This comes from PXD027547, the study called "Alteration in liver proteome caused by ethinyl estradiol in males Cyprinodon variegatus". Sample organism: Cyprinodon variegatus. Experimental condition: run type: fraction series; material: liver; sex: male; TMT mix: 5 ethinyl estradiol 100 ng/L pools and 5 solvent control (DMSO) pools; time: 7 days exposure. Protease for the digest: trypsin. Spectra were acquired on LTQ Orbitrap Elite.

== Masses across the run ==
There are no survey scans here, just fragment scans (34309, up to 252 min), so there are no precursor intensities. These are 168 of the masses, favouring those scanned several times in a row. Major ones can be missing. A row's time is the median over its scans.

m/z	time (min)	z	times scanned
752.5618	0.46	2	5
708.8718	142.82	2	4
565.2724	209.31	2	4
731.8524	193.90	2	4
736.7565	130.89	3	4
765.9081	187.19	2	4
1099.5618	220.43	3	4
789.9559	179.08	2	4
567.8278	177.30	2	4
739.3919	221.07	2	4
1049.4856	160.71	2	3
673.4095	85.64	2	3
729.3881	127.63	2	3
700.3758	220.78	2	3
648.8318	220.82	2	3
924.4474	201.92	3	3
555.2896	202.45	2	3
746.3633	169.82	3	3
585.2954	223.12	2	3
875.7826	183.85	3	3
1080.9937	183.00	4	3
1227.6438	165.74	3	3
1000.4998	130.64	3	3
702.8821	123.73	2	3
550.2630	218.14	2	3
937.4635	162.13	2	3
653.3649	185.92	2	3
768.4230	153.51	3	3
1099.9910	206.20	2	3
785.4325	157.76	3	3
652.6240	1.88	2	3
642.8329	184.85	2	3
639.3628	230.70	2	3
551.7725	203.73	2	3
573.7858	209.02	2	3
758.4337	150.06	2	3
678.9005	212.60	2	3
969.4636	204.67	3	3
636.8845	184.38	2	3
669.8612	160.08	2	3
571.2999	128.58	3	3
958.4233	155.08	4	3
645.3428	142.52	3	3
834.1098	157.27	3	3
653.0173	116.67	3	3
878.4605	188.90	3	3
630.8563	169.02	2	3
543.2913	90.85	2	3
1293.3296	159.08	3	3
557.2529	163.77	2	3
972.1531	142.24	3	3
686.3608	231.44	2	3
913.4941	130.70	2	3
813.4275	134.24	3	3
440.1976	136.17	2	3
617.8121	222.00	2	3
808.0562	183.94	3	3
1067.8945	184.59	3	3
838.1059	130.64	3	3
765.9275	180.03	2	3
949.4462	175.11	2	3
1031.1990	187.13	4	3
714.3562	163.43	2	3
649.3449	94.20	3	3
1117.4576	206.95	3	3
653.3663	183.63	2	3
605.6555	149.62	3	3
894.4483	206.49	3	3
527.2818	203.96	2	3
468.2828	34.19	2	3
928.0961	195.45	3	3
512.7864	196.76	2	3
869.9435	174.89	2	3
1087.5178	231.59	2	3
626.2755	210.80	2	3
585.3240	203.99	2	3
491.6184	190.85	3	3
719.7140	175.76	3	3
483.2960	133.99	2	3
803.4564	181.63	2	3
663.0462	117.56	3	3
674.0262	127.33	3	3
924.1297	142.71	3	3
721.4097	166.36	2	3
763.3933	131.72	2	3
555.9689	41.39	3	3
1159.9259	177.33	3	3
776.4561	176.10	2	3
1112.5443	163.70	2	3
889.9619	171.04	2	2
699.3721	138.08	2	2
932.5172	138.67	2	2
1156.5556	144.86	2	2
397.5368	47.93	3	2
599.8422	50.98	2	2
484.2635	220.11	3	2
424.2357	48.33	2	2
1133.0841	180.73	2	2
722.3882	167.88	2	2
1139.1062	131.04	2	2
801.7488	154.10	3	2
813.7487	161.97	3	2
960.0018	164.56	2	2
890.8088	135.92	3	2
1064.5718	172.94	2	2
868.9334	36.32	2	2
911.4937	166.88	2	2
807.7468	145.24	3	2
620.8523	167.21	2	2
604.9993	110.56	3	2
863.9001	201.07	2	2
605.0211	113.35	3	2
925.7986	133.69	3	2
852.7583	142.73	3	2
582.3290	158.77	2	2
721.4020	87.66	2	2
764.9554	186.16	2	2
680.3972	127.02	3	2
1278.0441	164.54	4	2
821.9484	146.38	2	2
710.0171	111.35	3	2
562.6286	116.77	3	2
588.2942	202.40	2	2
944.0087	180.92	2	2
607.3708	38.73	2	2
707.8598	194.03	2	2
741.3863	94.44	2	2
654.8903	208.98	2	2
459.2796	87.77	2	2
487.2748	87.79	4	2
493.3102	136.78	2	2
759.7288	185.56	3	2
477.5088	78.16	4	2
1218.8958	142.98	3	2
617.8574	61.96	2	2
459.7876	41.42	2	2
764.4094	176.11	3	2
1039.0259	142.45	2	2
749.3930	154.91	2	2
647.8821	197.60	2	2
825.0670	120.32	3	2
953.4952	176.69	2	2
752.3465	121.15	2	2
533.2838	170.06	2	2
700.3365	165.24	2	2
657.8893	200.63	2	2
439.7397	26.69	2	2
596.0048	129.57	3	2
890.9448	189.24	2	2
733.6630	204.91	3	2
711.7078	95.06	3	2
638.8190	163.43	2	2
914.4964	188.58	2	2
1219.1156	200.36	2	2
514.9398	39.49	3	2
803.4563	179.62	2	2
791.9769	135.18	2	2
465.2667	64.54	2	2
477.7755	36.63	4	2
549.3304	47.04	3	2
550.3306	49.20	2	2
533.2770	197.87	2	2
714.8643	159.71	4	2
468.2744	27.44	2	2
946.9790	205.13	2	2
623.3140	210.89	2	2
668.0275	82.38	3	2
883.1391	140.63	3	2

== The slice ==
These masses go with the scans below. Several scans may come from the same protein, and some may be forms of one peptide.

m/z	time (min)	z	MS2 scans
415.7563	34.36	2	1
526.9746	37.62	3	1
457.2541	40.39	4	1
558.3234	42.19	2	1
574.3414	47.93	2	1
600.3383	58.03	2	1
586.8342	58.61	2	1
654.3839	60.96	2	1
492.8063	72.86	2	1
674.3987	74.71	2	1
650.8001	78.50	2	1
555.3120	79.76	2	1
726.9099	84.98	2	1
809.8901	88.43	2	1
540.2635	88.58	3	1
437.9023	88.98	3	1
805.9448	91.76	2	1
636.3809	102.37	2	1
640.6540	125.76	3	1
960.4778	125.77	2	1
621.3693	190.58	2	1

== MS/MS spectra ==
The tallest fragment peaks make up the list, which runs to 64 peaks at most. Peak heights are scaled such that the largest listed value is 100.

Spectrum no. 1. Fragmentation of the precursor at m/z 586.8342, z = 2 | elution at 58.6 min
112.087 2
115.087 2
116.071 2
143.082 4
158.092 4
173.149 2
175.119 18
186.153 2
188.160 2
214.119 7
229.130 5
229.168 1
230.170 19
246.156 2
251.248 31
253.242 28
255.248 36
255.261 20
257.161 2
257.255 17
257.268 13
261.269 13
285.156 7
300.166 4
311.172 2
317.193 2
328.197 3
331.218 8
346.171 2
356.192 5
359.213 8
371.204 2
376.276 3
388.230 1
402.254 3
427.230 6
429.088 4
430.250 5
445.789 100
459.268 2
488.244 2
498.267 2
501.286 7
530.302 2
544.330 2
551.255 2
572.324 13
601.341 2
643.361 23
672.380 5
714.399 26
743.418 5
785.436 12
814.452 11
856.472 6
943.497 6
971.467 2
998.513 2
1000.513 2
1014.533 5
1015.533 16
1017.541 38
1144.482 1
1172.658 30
Best hit: (tmt)-EAAAAAAAAAR (99%)
Marked peaks: {"y1": 175.119, "y2": 246.156, "y3": 317.193, "y4": 388.230, "y5": 459.268, "y6": 530.302, "y7": 601.341, "y8": 672.380, "y9": 743.418, "y10": 814.452, "b1": 359.213, "b2": 430.250, "b3": 501.286, "b4": 572.324, "b5": 643.361, "b6": 714.399, "b7": 785.436, "b8": 856.472, "y1-NH3": 158.092, "y2-NH3": 229.130, "y3-NH3": 300.166, "y4-NH3": 371.204, "a1": 331.218, "a2": 402.254, "a4": 544.330, "precursor": 1172.658, "int AAA": 214.119, "int AAAA": 285.156, "Imm-R-NH3": 112.087, "tag ion": 230.170}

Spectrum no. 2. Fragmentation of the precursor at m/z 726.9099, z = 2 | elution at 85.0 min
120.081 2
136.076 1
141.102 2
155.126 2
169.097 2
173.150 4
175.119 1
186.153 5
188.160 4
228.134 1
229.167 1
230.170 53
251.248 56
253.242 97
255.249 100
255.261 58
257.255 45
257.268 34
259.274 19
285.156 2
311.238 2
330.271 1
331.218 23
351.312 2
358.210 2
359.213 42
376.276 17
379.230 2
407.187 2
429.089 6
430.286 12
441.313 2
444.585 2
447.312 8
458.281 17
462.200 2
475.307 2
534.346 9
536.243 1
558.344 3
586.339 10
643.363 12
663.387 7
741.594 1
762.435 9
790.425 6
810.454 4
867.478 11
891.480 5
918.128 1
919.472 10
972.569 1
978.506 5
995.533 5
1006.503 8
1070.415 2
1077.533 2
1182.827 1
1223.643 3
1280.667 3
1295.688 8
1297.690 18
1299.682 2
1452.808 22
Best hit: (tmt)-EVQGFESAK(tmt) (99%)
Marked peaks: {"y1": 376.276, "y2": 447.312, "y3": 534.346, "y4": 663.387, "y5": 810.454, "y6": 867.478, "y7": 995.533, "b1": 359.213, "b2": 458.281, "b3": 586.339, "b4": 643.363, "b5": 790.425, "b6": 919.472, "b7": 1006.503, "b8": 1077.533, "y7-NH3": 978.506, "a1": 331.218, "a2": 430.286, "a3": 558.344, "a5": 762.435, "a6": 891.480, "precursor": 1452.808, "int VQG": 285.156, "int QGFE": 462.200, "Imm-F": 120.081, "tag ion": 230.170}

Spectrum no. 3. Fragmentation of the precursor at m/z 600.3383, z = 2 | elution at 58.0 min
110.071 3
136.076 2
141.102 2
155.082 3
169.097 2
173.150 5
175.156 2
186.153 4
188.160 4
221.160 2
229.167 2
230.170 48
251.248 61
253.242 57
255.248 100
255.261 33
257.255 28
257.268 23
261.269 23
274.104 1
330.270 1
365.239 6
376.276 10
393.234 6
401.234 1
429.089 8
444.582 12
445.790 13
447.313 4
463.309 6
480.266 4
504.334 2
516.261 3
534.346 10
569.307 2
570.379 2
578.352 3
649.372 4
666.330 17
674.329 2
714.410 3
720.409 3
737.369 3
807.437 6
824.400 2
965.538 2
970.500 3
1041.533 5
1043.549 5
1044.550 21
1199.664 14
Best hit: (tmt)-YSADASK(tmt) (90%)
Marked peaks: {"y1": 376.276, "y2": 463.309, "y3": 534.346, "y4": 649.372, "y5": 720.409, "y6": 807.437, "b1": 393.234, "b2": 480.266, "b4": 666.330, "b5": 737.369, "b6": 824.400, "a1": 365.239, "precursor": 1199.664, "Imm-Y": 136.076, "tag ion": 230.170}

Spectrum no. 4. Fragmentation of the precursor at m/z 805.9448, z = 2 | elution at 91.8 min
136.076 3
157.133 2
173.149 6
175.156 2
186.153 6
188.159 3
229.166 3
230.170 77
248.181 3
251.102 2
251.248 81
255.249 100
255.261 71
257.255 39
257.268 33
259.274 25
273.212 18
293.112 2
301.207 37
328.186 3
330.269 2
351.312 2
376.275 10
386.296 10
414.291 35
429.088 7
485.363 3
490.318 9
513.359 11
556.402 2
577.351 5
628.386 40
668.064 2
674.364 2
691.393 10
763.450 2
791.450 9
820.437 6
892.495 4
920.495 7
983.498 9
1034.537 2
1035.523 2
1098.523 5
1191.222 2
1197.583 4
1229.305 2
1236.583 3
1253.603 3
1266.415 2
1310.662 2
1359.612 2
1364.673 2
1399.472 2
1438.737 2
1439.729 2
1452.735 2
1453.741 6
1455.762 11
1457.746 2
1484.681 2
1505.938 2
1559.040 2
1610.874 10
Best hit: (tmt)-ALVDYENSNK(tmt) (99%)
Marked peaks: {"y1": 376.275, "y2": 490.318, "y3": 577.351, "y4": 691.393, "y5": 820.437, "y6": 983.498, "y7": 1098.523, "b1": 301.207, "b2": 414.291, "b3": 513.359, "b4": 628.386, "b5": 791.450, "b6": 920.495, "b7": 1034.537, "y4-NH3": 674.364, "a1": 273.212, "a2": 386.296, "a3": 485.363, "a5": 763.450, "a6": 892.495, "precursor": 1610.874, "int LVD": 328.186, "Imm-Y": 136.076, "tag ion": 230.170}

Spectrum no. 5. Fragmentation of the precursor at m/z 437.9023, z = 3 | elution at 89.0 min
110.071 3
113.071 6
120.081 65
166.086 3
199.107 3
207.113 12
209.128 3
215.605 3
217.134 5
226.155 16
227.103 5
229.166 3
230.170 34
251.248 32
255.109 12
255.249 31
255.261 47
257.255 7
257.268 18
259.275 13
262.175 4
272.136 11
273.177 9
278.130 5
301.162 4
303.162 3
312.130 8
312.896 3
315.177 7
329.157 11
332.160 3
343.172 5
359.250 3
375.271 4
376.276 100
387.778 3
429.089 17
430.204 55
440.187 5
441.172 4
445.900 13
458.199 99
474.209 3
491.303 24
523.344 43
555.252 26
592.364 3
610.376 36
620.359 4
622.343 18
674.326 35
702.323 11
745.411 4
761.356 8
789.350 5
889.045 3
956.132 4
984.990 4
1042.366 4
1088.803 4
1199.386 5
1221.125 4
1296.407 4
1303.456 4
Best hit: DRGEPFSFK(tmt) (99%)
Marked peaks: {"y1": 376.276, "y2": 523.344, "y2²⁺": 262.175, "y3": 610.376, "b2": 272.136, "b3": 329.157, "b4": 458.199, "b5": 555.252, "b5²⁺": 278.130, "b6": 702.323, "b7": 789.350, "y1-NH3": 359.250, "y3-H2O": 592.364, "b2-NH3": 255.109, "b3-NH3": 312.130, "b4-H2O": 440.187, "b4-NH3": 441.172, "a3": 301.162, "a4": 430.204, "a6": 674.326, "a7": 761.356, "int EP-CO": 199.107, "int EP": 227.103, "int PFS": 332.160, "int RGE": 343.172, "Imm-F": 120.081, "tag ion": 230.170}

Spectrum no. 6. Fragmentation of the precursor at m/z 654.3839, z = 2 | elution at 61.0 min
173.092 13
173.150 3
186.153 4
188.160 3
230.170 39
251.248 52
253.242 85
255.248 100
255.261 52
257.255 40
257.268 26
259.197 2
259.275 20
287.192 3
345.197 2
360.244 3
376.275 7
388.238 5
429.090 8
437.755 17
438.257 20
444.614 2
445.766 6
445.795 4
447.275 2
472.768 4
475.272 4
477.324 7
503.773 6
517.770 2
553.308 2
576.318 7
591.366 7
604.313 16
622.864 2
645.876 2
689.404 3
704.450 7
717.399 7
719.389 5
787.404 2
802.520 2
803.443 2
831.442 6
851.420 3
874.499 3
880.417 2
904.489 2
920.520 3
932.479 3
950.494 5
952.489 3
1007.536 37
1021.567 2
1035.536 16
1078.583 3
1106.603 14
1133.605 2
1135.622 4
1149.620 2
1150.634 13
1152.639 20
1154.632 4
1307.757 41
Best hit: (tmt)-GTSELNTK(tmt) (90%)
Marked peaks: {"y1": 376.275, "y2": 477.324, "y3": 591.366, "y4": 704.450, "y6": 920.520, "y7": 1021.567, "b1": 287.192, "b2": 388.238, "b3": 475.272, "b4": 604.313, "b5": 717.399, "b6": 831.442, "b7": 932.479, "a1": 259.197, "a2": 360.244, "a3": 447.275, "a4": 576.318, "a5": 689.404, "a6": 803.443, "a7": 904.489, "precursor": 1307.757, "tag ion": 230.170}

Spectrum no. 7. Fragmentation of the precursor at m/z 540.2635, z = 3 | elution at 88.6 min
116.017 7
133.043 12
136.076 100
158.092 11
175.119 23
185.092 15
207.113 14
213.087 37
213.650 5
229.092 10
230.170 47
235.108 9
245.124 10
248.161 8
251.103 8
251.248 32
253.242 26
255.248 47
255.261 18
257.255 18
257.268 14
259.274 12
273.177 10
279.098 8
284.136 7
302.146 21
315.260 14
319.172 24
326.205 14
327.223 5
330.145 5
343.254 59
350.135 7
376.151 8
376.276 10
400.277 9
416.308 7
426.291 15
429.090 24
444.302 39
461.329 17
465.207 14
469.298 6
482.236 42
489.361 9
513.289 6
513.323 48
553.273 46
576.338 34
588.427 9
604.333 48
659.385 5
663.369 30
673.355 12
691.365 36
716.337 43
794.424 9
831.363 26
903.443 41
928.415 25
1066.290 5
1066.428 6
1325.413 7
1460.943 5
Best hit: (tmt)-LTC(cam)SPDYAYGSR (99%)
Marked peaks: {"y1": 175.119, "y3": 319.172, "y4": 482.236, "y5": 553.273, "y6": 716.337, "y7": 831.363, "y8": 928.415, "b1": 343.254, "b2": 444.302, "b3": 604.333, "b4": 691.365, "b6": 903.443, "y1-NH3": 158.092, "y2-NH3": 245.124, "y3-NH3": 302.146, "y4-NH3": 465.207, "b2-H2O": 426.291, "b4-H2O": 673.355, "a1": 315.260, "a2": 416.308, "a3": 576.338, "a4": 663.369, "int SP": 185.092, "int YA-CO": 207.113, "int PD": 213.087, "int YA": 235.108, "int DY-CO": 251.103, "int DY": 279.098, "int DYA": 350.135, "int PDY": 376.151, "Imm-C(cam)": 133.043, "Imm-Y": 136.076, "tag ion": 230.170}

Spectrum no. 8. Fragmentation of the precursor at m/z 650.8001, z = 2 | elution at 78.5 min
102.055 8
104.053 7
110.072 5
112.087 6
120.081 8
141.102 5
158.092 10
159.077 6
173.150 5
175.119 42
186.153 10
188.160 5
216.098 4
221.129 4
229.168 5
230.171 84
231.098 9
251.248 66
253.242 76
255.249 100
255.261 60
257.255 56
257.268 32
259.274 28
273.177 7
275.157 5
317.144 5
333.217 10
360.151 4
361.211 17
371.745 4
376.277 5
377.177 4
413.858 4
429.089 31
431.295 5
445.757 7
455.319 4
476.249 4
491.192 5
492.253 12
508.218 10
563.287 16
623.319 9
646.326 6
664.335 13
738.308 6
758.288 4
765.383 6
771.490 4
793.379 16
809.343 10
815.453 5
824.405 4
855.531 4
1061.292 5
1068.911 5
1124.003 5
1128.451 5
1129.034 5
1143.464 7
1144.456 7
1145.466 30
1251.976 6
Best hit: (tmt)-MMATEMSDR (99%)
Marked peaks: {"y1": 175.119, "y3": 377.177, "y4": 508.218, "y6": 738.308, "y7": 809.343, "b1": 361.211, "b2": 492.253, "b3": 563.287, "b4": 664.335, "b5": 793.379, "y1-NH3": 158.092, "y3-NH3": 360.151, "y4-NH3": 491.192, "b4-H2O": 646.326, "a1": 333.217, "a5": 765.383, "Imm-E": 102.055, "Imm-M": 104.053, "Imm-R-NH3": 112.087, "tag ion": 230.171}

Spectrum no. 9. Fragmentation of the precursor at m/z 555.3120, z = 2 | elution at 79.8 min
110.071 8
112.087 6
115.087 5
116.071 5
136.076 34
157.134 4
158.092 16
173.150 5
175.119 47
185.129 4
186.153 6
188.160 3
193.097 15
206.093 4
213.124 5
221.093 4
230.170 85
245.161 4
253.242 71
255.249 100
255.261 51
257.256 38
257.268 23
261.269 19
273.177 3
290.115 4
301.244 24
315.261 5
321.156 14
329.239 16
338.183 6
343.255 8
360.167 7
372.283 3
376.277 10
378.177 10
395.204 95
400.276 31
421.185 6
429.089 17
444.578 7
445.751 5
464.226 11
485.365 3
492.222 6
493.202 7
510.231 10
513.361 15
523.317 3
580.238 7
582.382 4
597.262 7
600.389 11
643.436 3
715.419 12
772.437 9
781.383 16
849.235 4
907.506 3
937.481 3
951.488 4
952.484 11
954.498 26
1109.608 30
Best hit: (tmt)-VAISN(deam)GYR (99%)
Marked peaks: {"y1": 175.119, "y2": 338.183, "y3": 395.204, "y4": 510.231, "y5": 597.262, "y7": 781.383, "b1": 329.239, "b2": 400.276, "b3": 513.361, "b4": 600.389, "b5": 715.419, "b6": 772.437, "y1-NH3": 158.092, "y2-NH3": 321.156, "y3-NH3": 378.177, "y4-H2O": 492.222, "y4-NH3": 493.202, "y5-NH3": 580.238, "b4-H2O": 582.382, "a1": 301.244, "a2": 372.283, "a3": 485.365, "Imm-R-NH3": 112.087, "Imm-Y": 136.076, "tag ion": 230.170}

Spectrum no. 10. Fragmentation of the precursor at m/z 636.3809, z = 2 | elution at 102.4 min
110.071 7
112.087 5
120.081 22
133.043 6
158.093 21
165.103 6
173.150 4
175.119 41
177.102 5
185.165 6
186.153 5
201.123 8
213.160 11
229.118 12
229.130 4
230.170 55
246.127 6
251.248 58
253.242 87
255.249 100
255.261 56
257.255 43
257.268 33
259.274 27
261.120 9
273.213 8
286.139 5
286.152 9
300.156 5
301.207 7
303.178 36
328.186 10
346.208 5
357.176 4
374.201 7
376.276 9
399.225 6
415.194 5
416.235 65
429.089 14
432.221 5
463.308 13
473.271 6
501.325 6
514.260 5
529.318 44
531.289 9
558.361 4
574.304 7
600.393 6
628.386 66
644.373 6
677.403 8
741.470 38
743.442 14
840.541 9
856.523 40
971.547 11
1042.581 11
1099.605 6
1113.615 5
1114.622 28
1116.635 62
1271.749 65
Best hit: (tmt)-ADIVIVEGAR (99%)
Marked peaks: {"y1": 175.119, "y3": 303.178, "y4": 432.221, "y5": 531.289, "y6": 644.373, "y7": 743.442, "y8": 856.523, "y9": 971.547, "b1": 301.207, "b2": 416.235, "b3": 529.318, "b4": 628.386, "b5": 741.470, "b6": 840.541, "y1-NH3": 158.093, "y2-NH3": 229.130, "y3-NH3": 286.152, "y4-NH3": 415.194, "y5-NH3": 514.260, "a1": 273.213, "a3": 501.325, "a4": 600.393, "precursor": 1271.749, "int VEG": 286.139, "int DIV": 328.186, "int VEGA": 357.176, "int IVEG": 399.225, "Imm-R-NH3": 112.087, "tag ion": 230.170}

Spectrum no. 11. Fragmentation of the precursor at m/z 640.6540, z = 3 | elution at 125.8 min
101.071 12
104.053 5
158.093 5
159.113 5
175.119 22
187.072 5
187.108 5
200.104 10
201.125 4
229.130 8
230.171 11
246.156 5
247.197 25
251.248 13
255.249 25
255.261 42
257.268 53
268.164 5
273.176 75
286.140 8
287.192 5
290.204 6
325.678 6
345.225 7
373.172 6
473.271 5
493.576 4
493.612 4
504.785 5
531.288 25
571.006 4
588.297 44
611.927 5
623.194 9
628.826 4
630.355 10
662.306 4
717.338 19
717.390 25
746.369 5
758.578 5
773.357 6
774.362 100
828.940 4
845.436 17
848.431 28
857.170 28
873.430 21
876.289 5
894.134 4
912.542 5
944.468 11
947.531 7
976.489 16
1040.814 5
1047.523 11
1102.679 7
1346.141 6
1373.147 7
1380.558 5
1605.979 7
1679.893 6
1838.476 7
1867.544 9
Best hit: (tmt)-GWDEGVAQMSVGEVAR (99%)
Marked peaks: {"y1": 175.119, "y2": 246.156, "y3": 345.225, "y5": 531.288, "y6": 630.355, "y7": 717.390, "y8": 848.431, "y9": 976.489, "y10": 1047.523, "b1": 287.192, "b2": 473.271, "b3": 588.297, "b4": 717.338, "b5": 774.362, "b6": 873.430, "b7": 944.468, "y1-NH3": 158.093, "y2-NH3": 229.130, "a5": 746.369, "a6": 845.436, "int SV-CO": 159.113, "int EG": 187.072, "int SV": 187.108, "int AQ": 200.104, "int EGV": 286.140, "int SVGE": 373.172, "Imm-Q": 101.071, "Imm-M": 104.053, "tag ion": 230.171}

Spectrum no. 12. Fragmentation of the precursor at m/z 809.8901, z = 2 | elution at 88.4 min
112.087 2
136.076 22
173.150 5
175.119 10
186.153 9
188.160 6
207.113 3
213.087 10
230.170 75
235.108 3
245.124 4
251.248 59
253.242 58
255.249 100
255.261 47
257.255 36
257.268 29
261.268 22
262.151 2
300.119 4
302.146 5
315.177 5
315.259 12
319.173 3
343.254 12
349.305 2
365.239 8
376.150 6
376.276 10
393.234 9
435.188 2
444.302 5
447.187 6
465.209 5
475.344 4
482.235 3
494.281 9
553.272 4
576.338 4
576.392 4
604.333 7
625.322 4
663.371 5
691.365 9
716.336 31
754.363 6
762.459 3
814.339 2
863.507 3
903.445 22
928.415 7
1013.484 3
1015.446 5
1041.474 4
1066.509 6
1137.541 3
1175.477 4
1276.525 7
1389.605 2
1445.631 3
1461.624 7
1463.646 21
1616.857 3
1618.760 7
Same neutral mass as scan 7, in a different charge state and at about the same time. Recurring here: that scan's b4, b6, y1, y3, y4, y5, y6 and y8.
Best hit: (tmt)-LTC(cam)SPDYAYGSR (99%)
Marked peaks: {"y1": 175.119, "y2": 262.151, "y3": 319.173, "y4": 482.235, "y5": 553.272, "y6": 716.336, "y8": 928.415, "y9": 1015.446, "y10": 1175.477, "y11": 1276.525, "b1": 343.254, "b2": 444.302, "b3": 604.333, "b4": 691.365, "b6": 903.445, "b7": 1066.509, "b8": 1137.541, "y2-NH3": 245.124, "y3-NH3": 302.146, "y4-NH3": 465.209, "y7-NH3": 814.339, "a1": 315.259, "a3": 576.338, "a4": 663.371, "int SPD": 300.119, "int PDY": 376.150, "int PDYA": 447.187, "Imm-R-NH3": 112.087, "Imm-Y": 136.076, "tag ion": 230.170}

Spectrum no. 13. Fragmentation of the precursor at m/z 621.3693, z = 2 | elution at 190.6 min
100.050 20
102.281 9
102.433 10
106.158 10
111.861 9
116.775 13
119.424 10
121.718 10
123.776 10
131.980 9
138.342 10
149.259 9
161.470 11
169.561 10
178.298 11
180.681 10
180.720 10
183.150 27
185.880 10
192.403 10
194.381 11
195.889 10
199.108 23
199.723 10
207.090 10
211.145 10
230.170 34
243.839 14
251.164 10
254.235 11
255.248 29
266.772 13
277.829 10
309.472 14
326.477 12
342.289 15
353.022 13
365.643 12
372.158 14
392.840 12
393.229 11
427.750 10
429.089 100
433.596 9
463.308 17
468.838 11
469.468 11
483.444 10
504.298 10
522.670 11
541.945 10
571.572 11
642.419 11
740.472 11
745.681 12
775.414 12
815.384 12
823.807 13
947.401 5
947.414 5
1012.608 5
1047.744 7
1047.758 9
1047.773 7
Best hit: not identified

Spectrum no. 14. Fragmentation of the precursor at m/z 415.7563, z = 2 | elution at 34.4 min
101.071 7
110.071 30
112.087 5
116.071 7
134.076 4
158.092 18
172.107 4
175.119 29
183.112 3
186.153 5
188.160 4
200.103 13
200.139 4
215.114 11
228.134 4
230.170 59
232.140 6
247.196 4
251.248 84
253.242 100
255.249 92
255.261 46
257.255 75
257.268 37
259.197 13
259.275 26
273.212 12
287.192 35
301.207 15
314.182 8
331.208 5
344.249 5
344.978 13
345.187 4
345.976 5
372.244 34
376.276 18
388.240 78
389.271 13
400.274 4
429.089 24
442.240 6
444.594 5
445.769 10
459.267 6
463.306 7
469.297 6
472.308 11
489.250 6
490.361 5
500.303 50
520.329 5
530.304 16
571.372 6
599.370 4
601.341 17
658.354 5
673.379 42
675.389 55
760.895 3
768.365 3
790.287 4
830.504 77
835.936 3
Compared with scan 1, this peptide measures about 342.16 Da lighter. Recurring here: scan 1's y1, y5 and y6. Moved by the same mass: that scan's b5 to 301.207 (b1 here), b6 to 372.244 (b2 here).
Best hit: (tmt)-AAAAAAR (90%)
Marked peaks: {"y1": 175.119, "y5": 459.267, "y6": 530.304, "b1": 301.207, "b2": 372.244, "y1-NH3": 158.092, "y5-NH3": 442.240, "a1": 273.212, "a2": 344.249, "precursor": 830.504, "Imm-R-NH3": 112.087, "tag ion": 230.170}

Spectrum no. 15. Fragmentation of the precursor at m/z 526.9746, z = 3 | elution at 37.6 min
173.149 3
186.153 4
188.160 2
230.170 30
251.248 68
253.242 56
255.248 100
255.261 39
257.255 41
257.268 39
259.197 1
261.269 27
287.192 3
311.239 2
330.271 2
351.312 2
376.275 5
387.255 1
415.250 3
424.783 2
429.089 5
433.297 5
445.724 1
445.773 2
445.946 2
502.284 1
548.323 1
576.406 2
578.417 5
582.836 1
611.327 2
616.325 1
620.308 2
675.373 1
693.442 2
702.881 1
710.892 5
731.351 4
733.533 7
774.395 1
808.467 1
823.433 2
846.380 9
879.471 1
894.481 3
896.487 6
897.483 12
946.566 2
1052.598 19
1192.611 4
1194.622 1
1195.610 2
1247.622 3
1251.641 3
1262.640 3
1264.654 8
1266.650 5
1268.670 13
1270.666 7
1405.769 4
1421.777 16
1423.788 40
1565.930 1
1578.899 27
Best hit: (tmt)-GQSNDDK(tmt)K(tmt) (90%)
Marked peaks: {"y1": 376.275, "y2": 733.533, "y3²⁺": 424.783, "y6²⁺": 582.836, "b1": 287.192, "b2": 415.250, "b3": 502.284, "b4": 616.325, "b5": 731.351, "b6": 846.380, "y4-NH3": 946.566, "a1": 259.197, "a2": 387.255, "precursor": 1578.899, "tag ion": 230.170}

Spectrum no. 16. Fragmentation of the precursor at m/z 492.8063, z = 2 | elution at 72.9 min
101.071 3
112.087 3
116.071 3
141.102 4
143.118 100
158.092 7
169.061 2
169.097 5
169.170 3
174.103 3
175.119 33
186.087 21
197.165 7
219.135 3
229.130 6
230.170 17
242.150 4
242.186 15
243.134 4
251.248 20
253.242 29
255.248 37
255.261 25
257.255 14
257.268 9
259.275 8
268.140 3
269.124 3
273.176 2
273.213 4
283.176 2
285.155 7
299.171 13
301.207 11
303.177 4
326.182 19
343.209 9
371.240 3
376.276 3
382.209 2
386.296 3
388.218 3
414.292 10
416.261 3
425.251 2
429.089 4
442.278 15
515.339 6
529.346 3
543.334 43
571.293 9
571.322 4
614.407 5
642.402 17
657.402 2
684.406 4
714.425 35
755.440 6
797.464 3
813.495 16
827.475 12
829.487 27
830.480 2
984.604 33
Best hit: (tmt)-AIEVPAR (98%)
Marked peaks: {"y1": 175.119, "y3": 343.209, "y4": 442.278, "y5": 571.322, "y6": 684.406, "b1": 301.207, "b2": 414.292, "b3": 543.334, "b4": 642.402, "y1-NH3": 158.092, "y2-NH3": 229.130, "y3-NH3": 326.182, "y4-NH3": 425.251, "a1": 273.213, "a2": 386.296, "a3": 515.339, "a4": 614.407, "precursor": 984.604, "Imm-R-NH3": 112.087, "tag ion": 230.170}

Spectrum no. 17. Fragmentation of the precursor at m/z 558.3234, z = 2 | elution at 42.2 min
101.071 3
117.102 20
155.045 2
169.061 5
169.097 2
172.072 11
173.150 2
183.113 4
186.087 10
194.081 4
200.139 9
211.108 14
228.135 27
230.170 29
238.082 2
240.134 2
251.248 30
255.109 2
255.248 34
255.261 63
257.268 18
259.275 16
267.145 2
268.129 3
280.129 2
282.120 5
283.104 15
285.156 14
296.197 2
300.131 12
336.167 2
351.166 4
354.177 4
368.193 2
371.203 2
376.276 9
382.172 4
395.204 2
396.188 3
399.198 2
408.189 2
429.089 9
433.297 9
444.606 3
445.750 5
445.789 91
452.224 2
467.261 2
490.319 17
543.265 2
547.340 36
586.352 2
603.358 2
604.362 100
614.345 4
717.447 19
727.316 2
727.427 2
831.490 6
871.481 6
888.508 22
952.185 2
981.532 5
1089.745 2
Best hit: VQGNLGGGGK(tmt) (99%)
Marked peaks: {"y1": 376.276, "y2": 433.297, "y3": 490.319, "y4": 547.340, "y5": 604.362, "y6": 717.447, "y7": 831.490, "y8": 888.508, "b2": 228.135, "b3": 285.156, "b4": 399.198, "y8-NH3": 871.481, "b2-NH3": 211.108, "b3-H2O": 267.145, "b3-NH3": 268.129, "b4-NH3": 382.172, "a2": 200.139, "a4": 371.203, "int GGG": 172.072, "int QGN": 300.131, "Imm-Q": 101.071, "tag ion": 230.170}

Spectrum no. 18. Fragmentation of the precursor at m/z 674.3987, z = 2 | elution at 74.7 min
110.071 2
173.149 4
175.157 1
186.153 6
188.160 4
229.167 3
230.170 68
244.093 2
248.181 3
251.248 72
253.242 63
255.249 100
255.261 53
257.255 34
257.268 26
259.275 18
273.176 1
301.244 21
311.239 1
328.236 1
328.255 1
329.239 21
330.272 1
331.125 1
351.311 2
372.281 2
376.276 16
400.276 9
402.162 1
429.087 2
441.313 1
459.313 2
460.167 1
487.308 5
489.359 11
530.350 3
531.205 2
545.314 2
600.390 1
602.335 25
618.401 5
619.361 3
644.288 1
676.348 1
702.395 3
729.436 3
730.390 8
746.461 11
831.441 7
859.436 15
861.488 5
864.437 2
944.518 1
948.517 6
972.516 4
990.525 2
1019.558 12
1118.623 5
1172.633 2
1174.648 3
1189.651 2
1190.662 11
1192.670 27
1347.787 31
Best hit: (tmt)-VASDQELK(tmt) (99%)
Marked peaks: {"y1": 376.276, "y2": 489.359, "y3": 618.401, "y4": 746.461, "y5": 861.488, "y6": 948.517, "y7": 1019.558, "b1": 329.239, "b2": 400.276, "b3": 487.308, "b4": 602.335, "b5": 730.390, "b6": 859.436, "b7": 972.516, "y3-H2O": 600.390, "y4-NH3": 729.436, "a1": 301.244, "a2": 372.281, "a3": 459.313, "a5": 702.395, "a6": 831.441, "precursor": 1347.787, "int SDQ": 331.125, "int ASDQ": 402.162, "int SDQE": 460.167, "tag ion": 230.170}

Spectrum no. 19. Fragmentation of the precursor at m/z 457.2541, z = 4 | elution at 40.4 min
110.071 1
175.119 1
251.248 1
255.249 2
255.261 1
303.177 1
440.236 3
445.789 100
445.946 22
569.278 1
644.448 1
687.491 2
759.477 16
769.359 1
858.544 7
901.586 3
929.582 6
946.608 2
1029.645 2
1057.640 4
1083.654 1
Best hit: (tmt)-GK(tmt)DVAQAEEHQR (99%)
Marked peaks: {"y1": 175.119, "y2": 303.177, "y3": 440.236, "y4": 569.278, "y6": 769.359, "b2": 644.448, "b3": 759.477, "b4": 858.544, "b5": 929.582, "b6": 1057.640, "a5": 901.586, "a6": 1029.645, "Imm-H": 110.071}

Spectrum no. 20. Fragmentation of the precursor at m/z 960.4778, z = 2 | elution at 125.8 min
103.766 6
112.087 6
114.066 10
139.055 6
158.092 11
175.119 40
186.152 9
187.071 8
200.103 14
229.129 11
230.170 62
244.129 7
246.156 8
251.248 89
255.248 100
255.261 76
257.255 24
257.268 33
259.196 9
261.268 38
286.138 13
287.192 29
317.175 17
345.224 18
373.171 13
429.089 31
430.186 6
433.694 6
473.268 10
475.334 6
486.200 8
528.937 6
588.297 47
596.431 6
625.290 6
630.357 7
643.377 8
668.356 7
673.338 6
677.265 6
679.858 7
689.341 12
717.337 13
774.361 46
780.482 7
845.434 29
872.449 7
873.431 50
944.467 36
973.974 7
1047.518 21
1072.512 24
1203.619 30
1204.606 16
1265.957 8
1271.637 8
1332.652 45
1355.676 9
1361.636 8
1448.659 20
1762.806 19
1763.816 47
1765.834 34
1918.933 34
Same neutral mass as scan 11, in a different charge state and at about the same time. Recurring here: that scan's b5, b6, b7, y1, y2, y3, y6 and y10.
Best hit: (tmt)-GWDEGVAQMSVGEVAR (99%)
Marked peaks: {"y1": 175.119, "y2": 246.156, "y3": 345.224, "y6": 630.357, "y10": 1047.518, "y12": 1203.619, "y13": 1332.652, "b1": 287.192, "b2": 473.268, "b3": 588.297, "b4": 717.337, "b5": 774.361, "b6": 873.431, "b7": 944.467, "b8": 1072.512, "y1-NH3": 158.092, "y2-NH3": 229.129, "a1": 259.196, "a4": 689.341, "a6": 845.434, "int SVG": 244.129, "int EGV": 286.138, "int SVGE": 373.171, "Imm-R-NH3": 112.087, "tag ion": 230.170}

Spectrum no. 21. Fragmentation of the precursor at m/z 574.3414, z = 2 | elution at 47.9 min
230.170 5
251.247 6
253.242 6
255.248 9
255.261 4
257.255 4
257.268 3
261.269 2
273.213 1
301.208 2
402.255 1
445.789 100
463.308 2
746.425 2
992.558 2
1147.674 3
Best hit: (tmt)-ATPADSK(tmt) (90%)
Marked peaks: {"y2": 463.308, "y5": 746.425, "b1": 301.208, "b2": 402.255, "a1": 273.213, "precursor": 1147.674, "tag ion": 230.170}

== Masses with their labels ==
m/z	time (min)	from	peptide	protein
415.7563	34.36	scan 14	(tmt)-AAAAAAR	Pdgfa associated protein 1b (A0A3Q2D656)
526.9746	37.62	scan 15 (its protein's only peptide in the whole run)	(tmt)-GQSNDDK(tmt)K(tmt)	Transmembrane 6 superfamily member 2a (A0A3Q2CFS2) (rests on one peptide)
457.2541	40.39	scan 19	(tmt)-GK(tmt)DVAQAEEHQR	Sorting nexin (A0A3Q2CCK5)
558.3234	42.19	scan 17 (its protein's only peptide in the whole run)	VQGNLGGGGK(tmt)	Ganglioside GM2 activator (A0A3Q2DX92) (rests on one peptide)
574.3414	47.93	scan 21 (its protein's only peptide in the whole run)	(tmt)-ATPADSK(tmt)	14-3-3 protein beta/alpha-B-like (A0A3Q2DRY1) (rests on one peptide)
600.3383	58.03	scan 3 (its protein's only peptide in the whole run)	(tmt)-YSADASK(tmt)	Ecm29 proteasome adaptor and scaffold (A0A3Q2G802) (rests on one peptide)
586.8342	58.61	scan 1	(tmt)-EAAAAAAAAAR	Pdgfa associated protein 1b (A0A3Q2D656)
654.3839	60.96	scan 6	(tmt)-GTSELNTK(tmt)	Villin-like (A0A3Q2DU36)
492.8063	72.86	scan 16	(tmt)-AIEVPAR	Villin-like (A0A3Q2DU36)
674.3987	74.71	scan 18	(tmt)-VASDQELK(tmt)	Sorting nexin (A0A3Q2CCK5)
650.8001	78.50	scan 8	(tmt)-MMATEMSDR	Villin-like (A0A3Q2DU36)
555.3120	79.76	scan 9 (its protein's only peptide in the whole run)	(tmt)-VAISN(deam)GYR	aldose reductase (A0A3Q2FHM3) (rests on one peptide)
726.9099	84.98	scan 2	(tmt)-EVQGFESAK(tmt)	Villin-like (A0A3Q2DU36)
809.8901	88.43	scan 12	(tmt)-LTC(cam)SPDYAYGSR	peptidylprolyl isomerase (A0A3Q2GBB0)
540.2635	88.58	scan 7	(tmt)-LTC(cam)SPDYAYGSR	peptidylprolyl isomerase (A0A3Q2GBB0)
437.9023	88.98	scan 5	DRGEPFSFK(tmt)	peptidylprolyl isomerase (A0A3Q2GBB0)
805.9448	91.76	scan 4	(tmt)-ALVDYENSNK(tmt)	Sorting nexin (A0A3Q2CCK5)
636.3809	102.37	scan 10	(tmt)-ADIVIVEGAR	Villin-like (A0A3Q2DU36)
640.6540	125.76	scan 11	(tmt)-GWDEGVAQMSVGEVAR	peptidylprolyl isomerase (A0A3Q2GBB0)
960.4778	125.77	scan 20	(tmt)-GWDEGVAQMSVGEVAR	peptidylprolyl isomerase (A0A3Q2GBB0)
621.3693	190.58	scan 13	unlabelled	-

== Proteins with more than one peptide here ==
- Scans 1 and 14: 2 peptides of Pdgfa associated protein 1b (A0A3Q2D656). These scans cover residues 164-174 of its 182 residues.
- Scans 2, 6, 8, 10 and 16: 5 peptides of Villin-like (A0A3Q2DU36). These scans cover residues 98-106, 206-215, 523-537 and 569-577 of its 851 residues.
- Scans 4, 18 and 19: 3 peptides of Sorting nexin (A0A3Q2CCK5). These scans cover residues 277-284, 309-318 and 327-338 of its 398 residues.
- Scans 5, 7, 11, 12 and 20: 3 peptides of peptidylprolyl isomerase (A0A3Q2GBB0). These scans cover residues 42-50 and 59-86 of its 107 residues.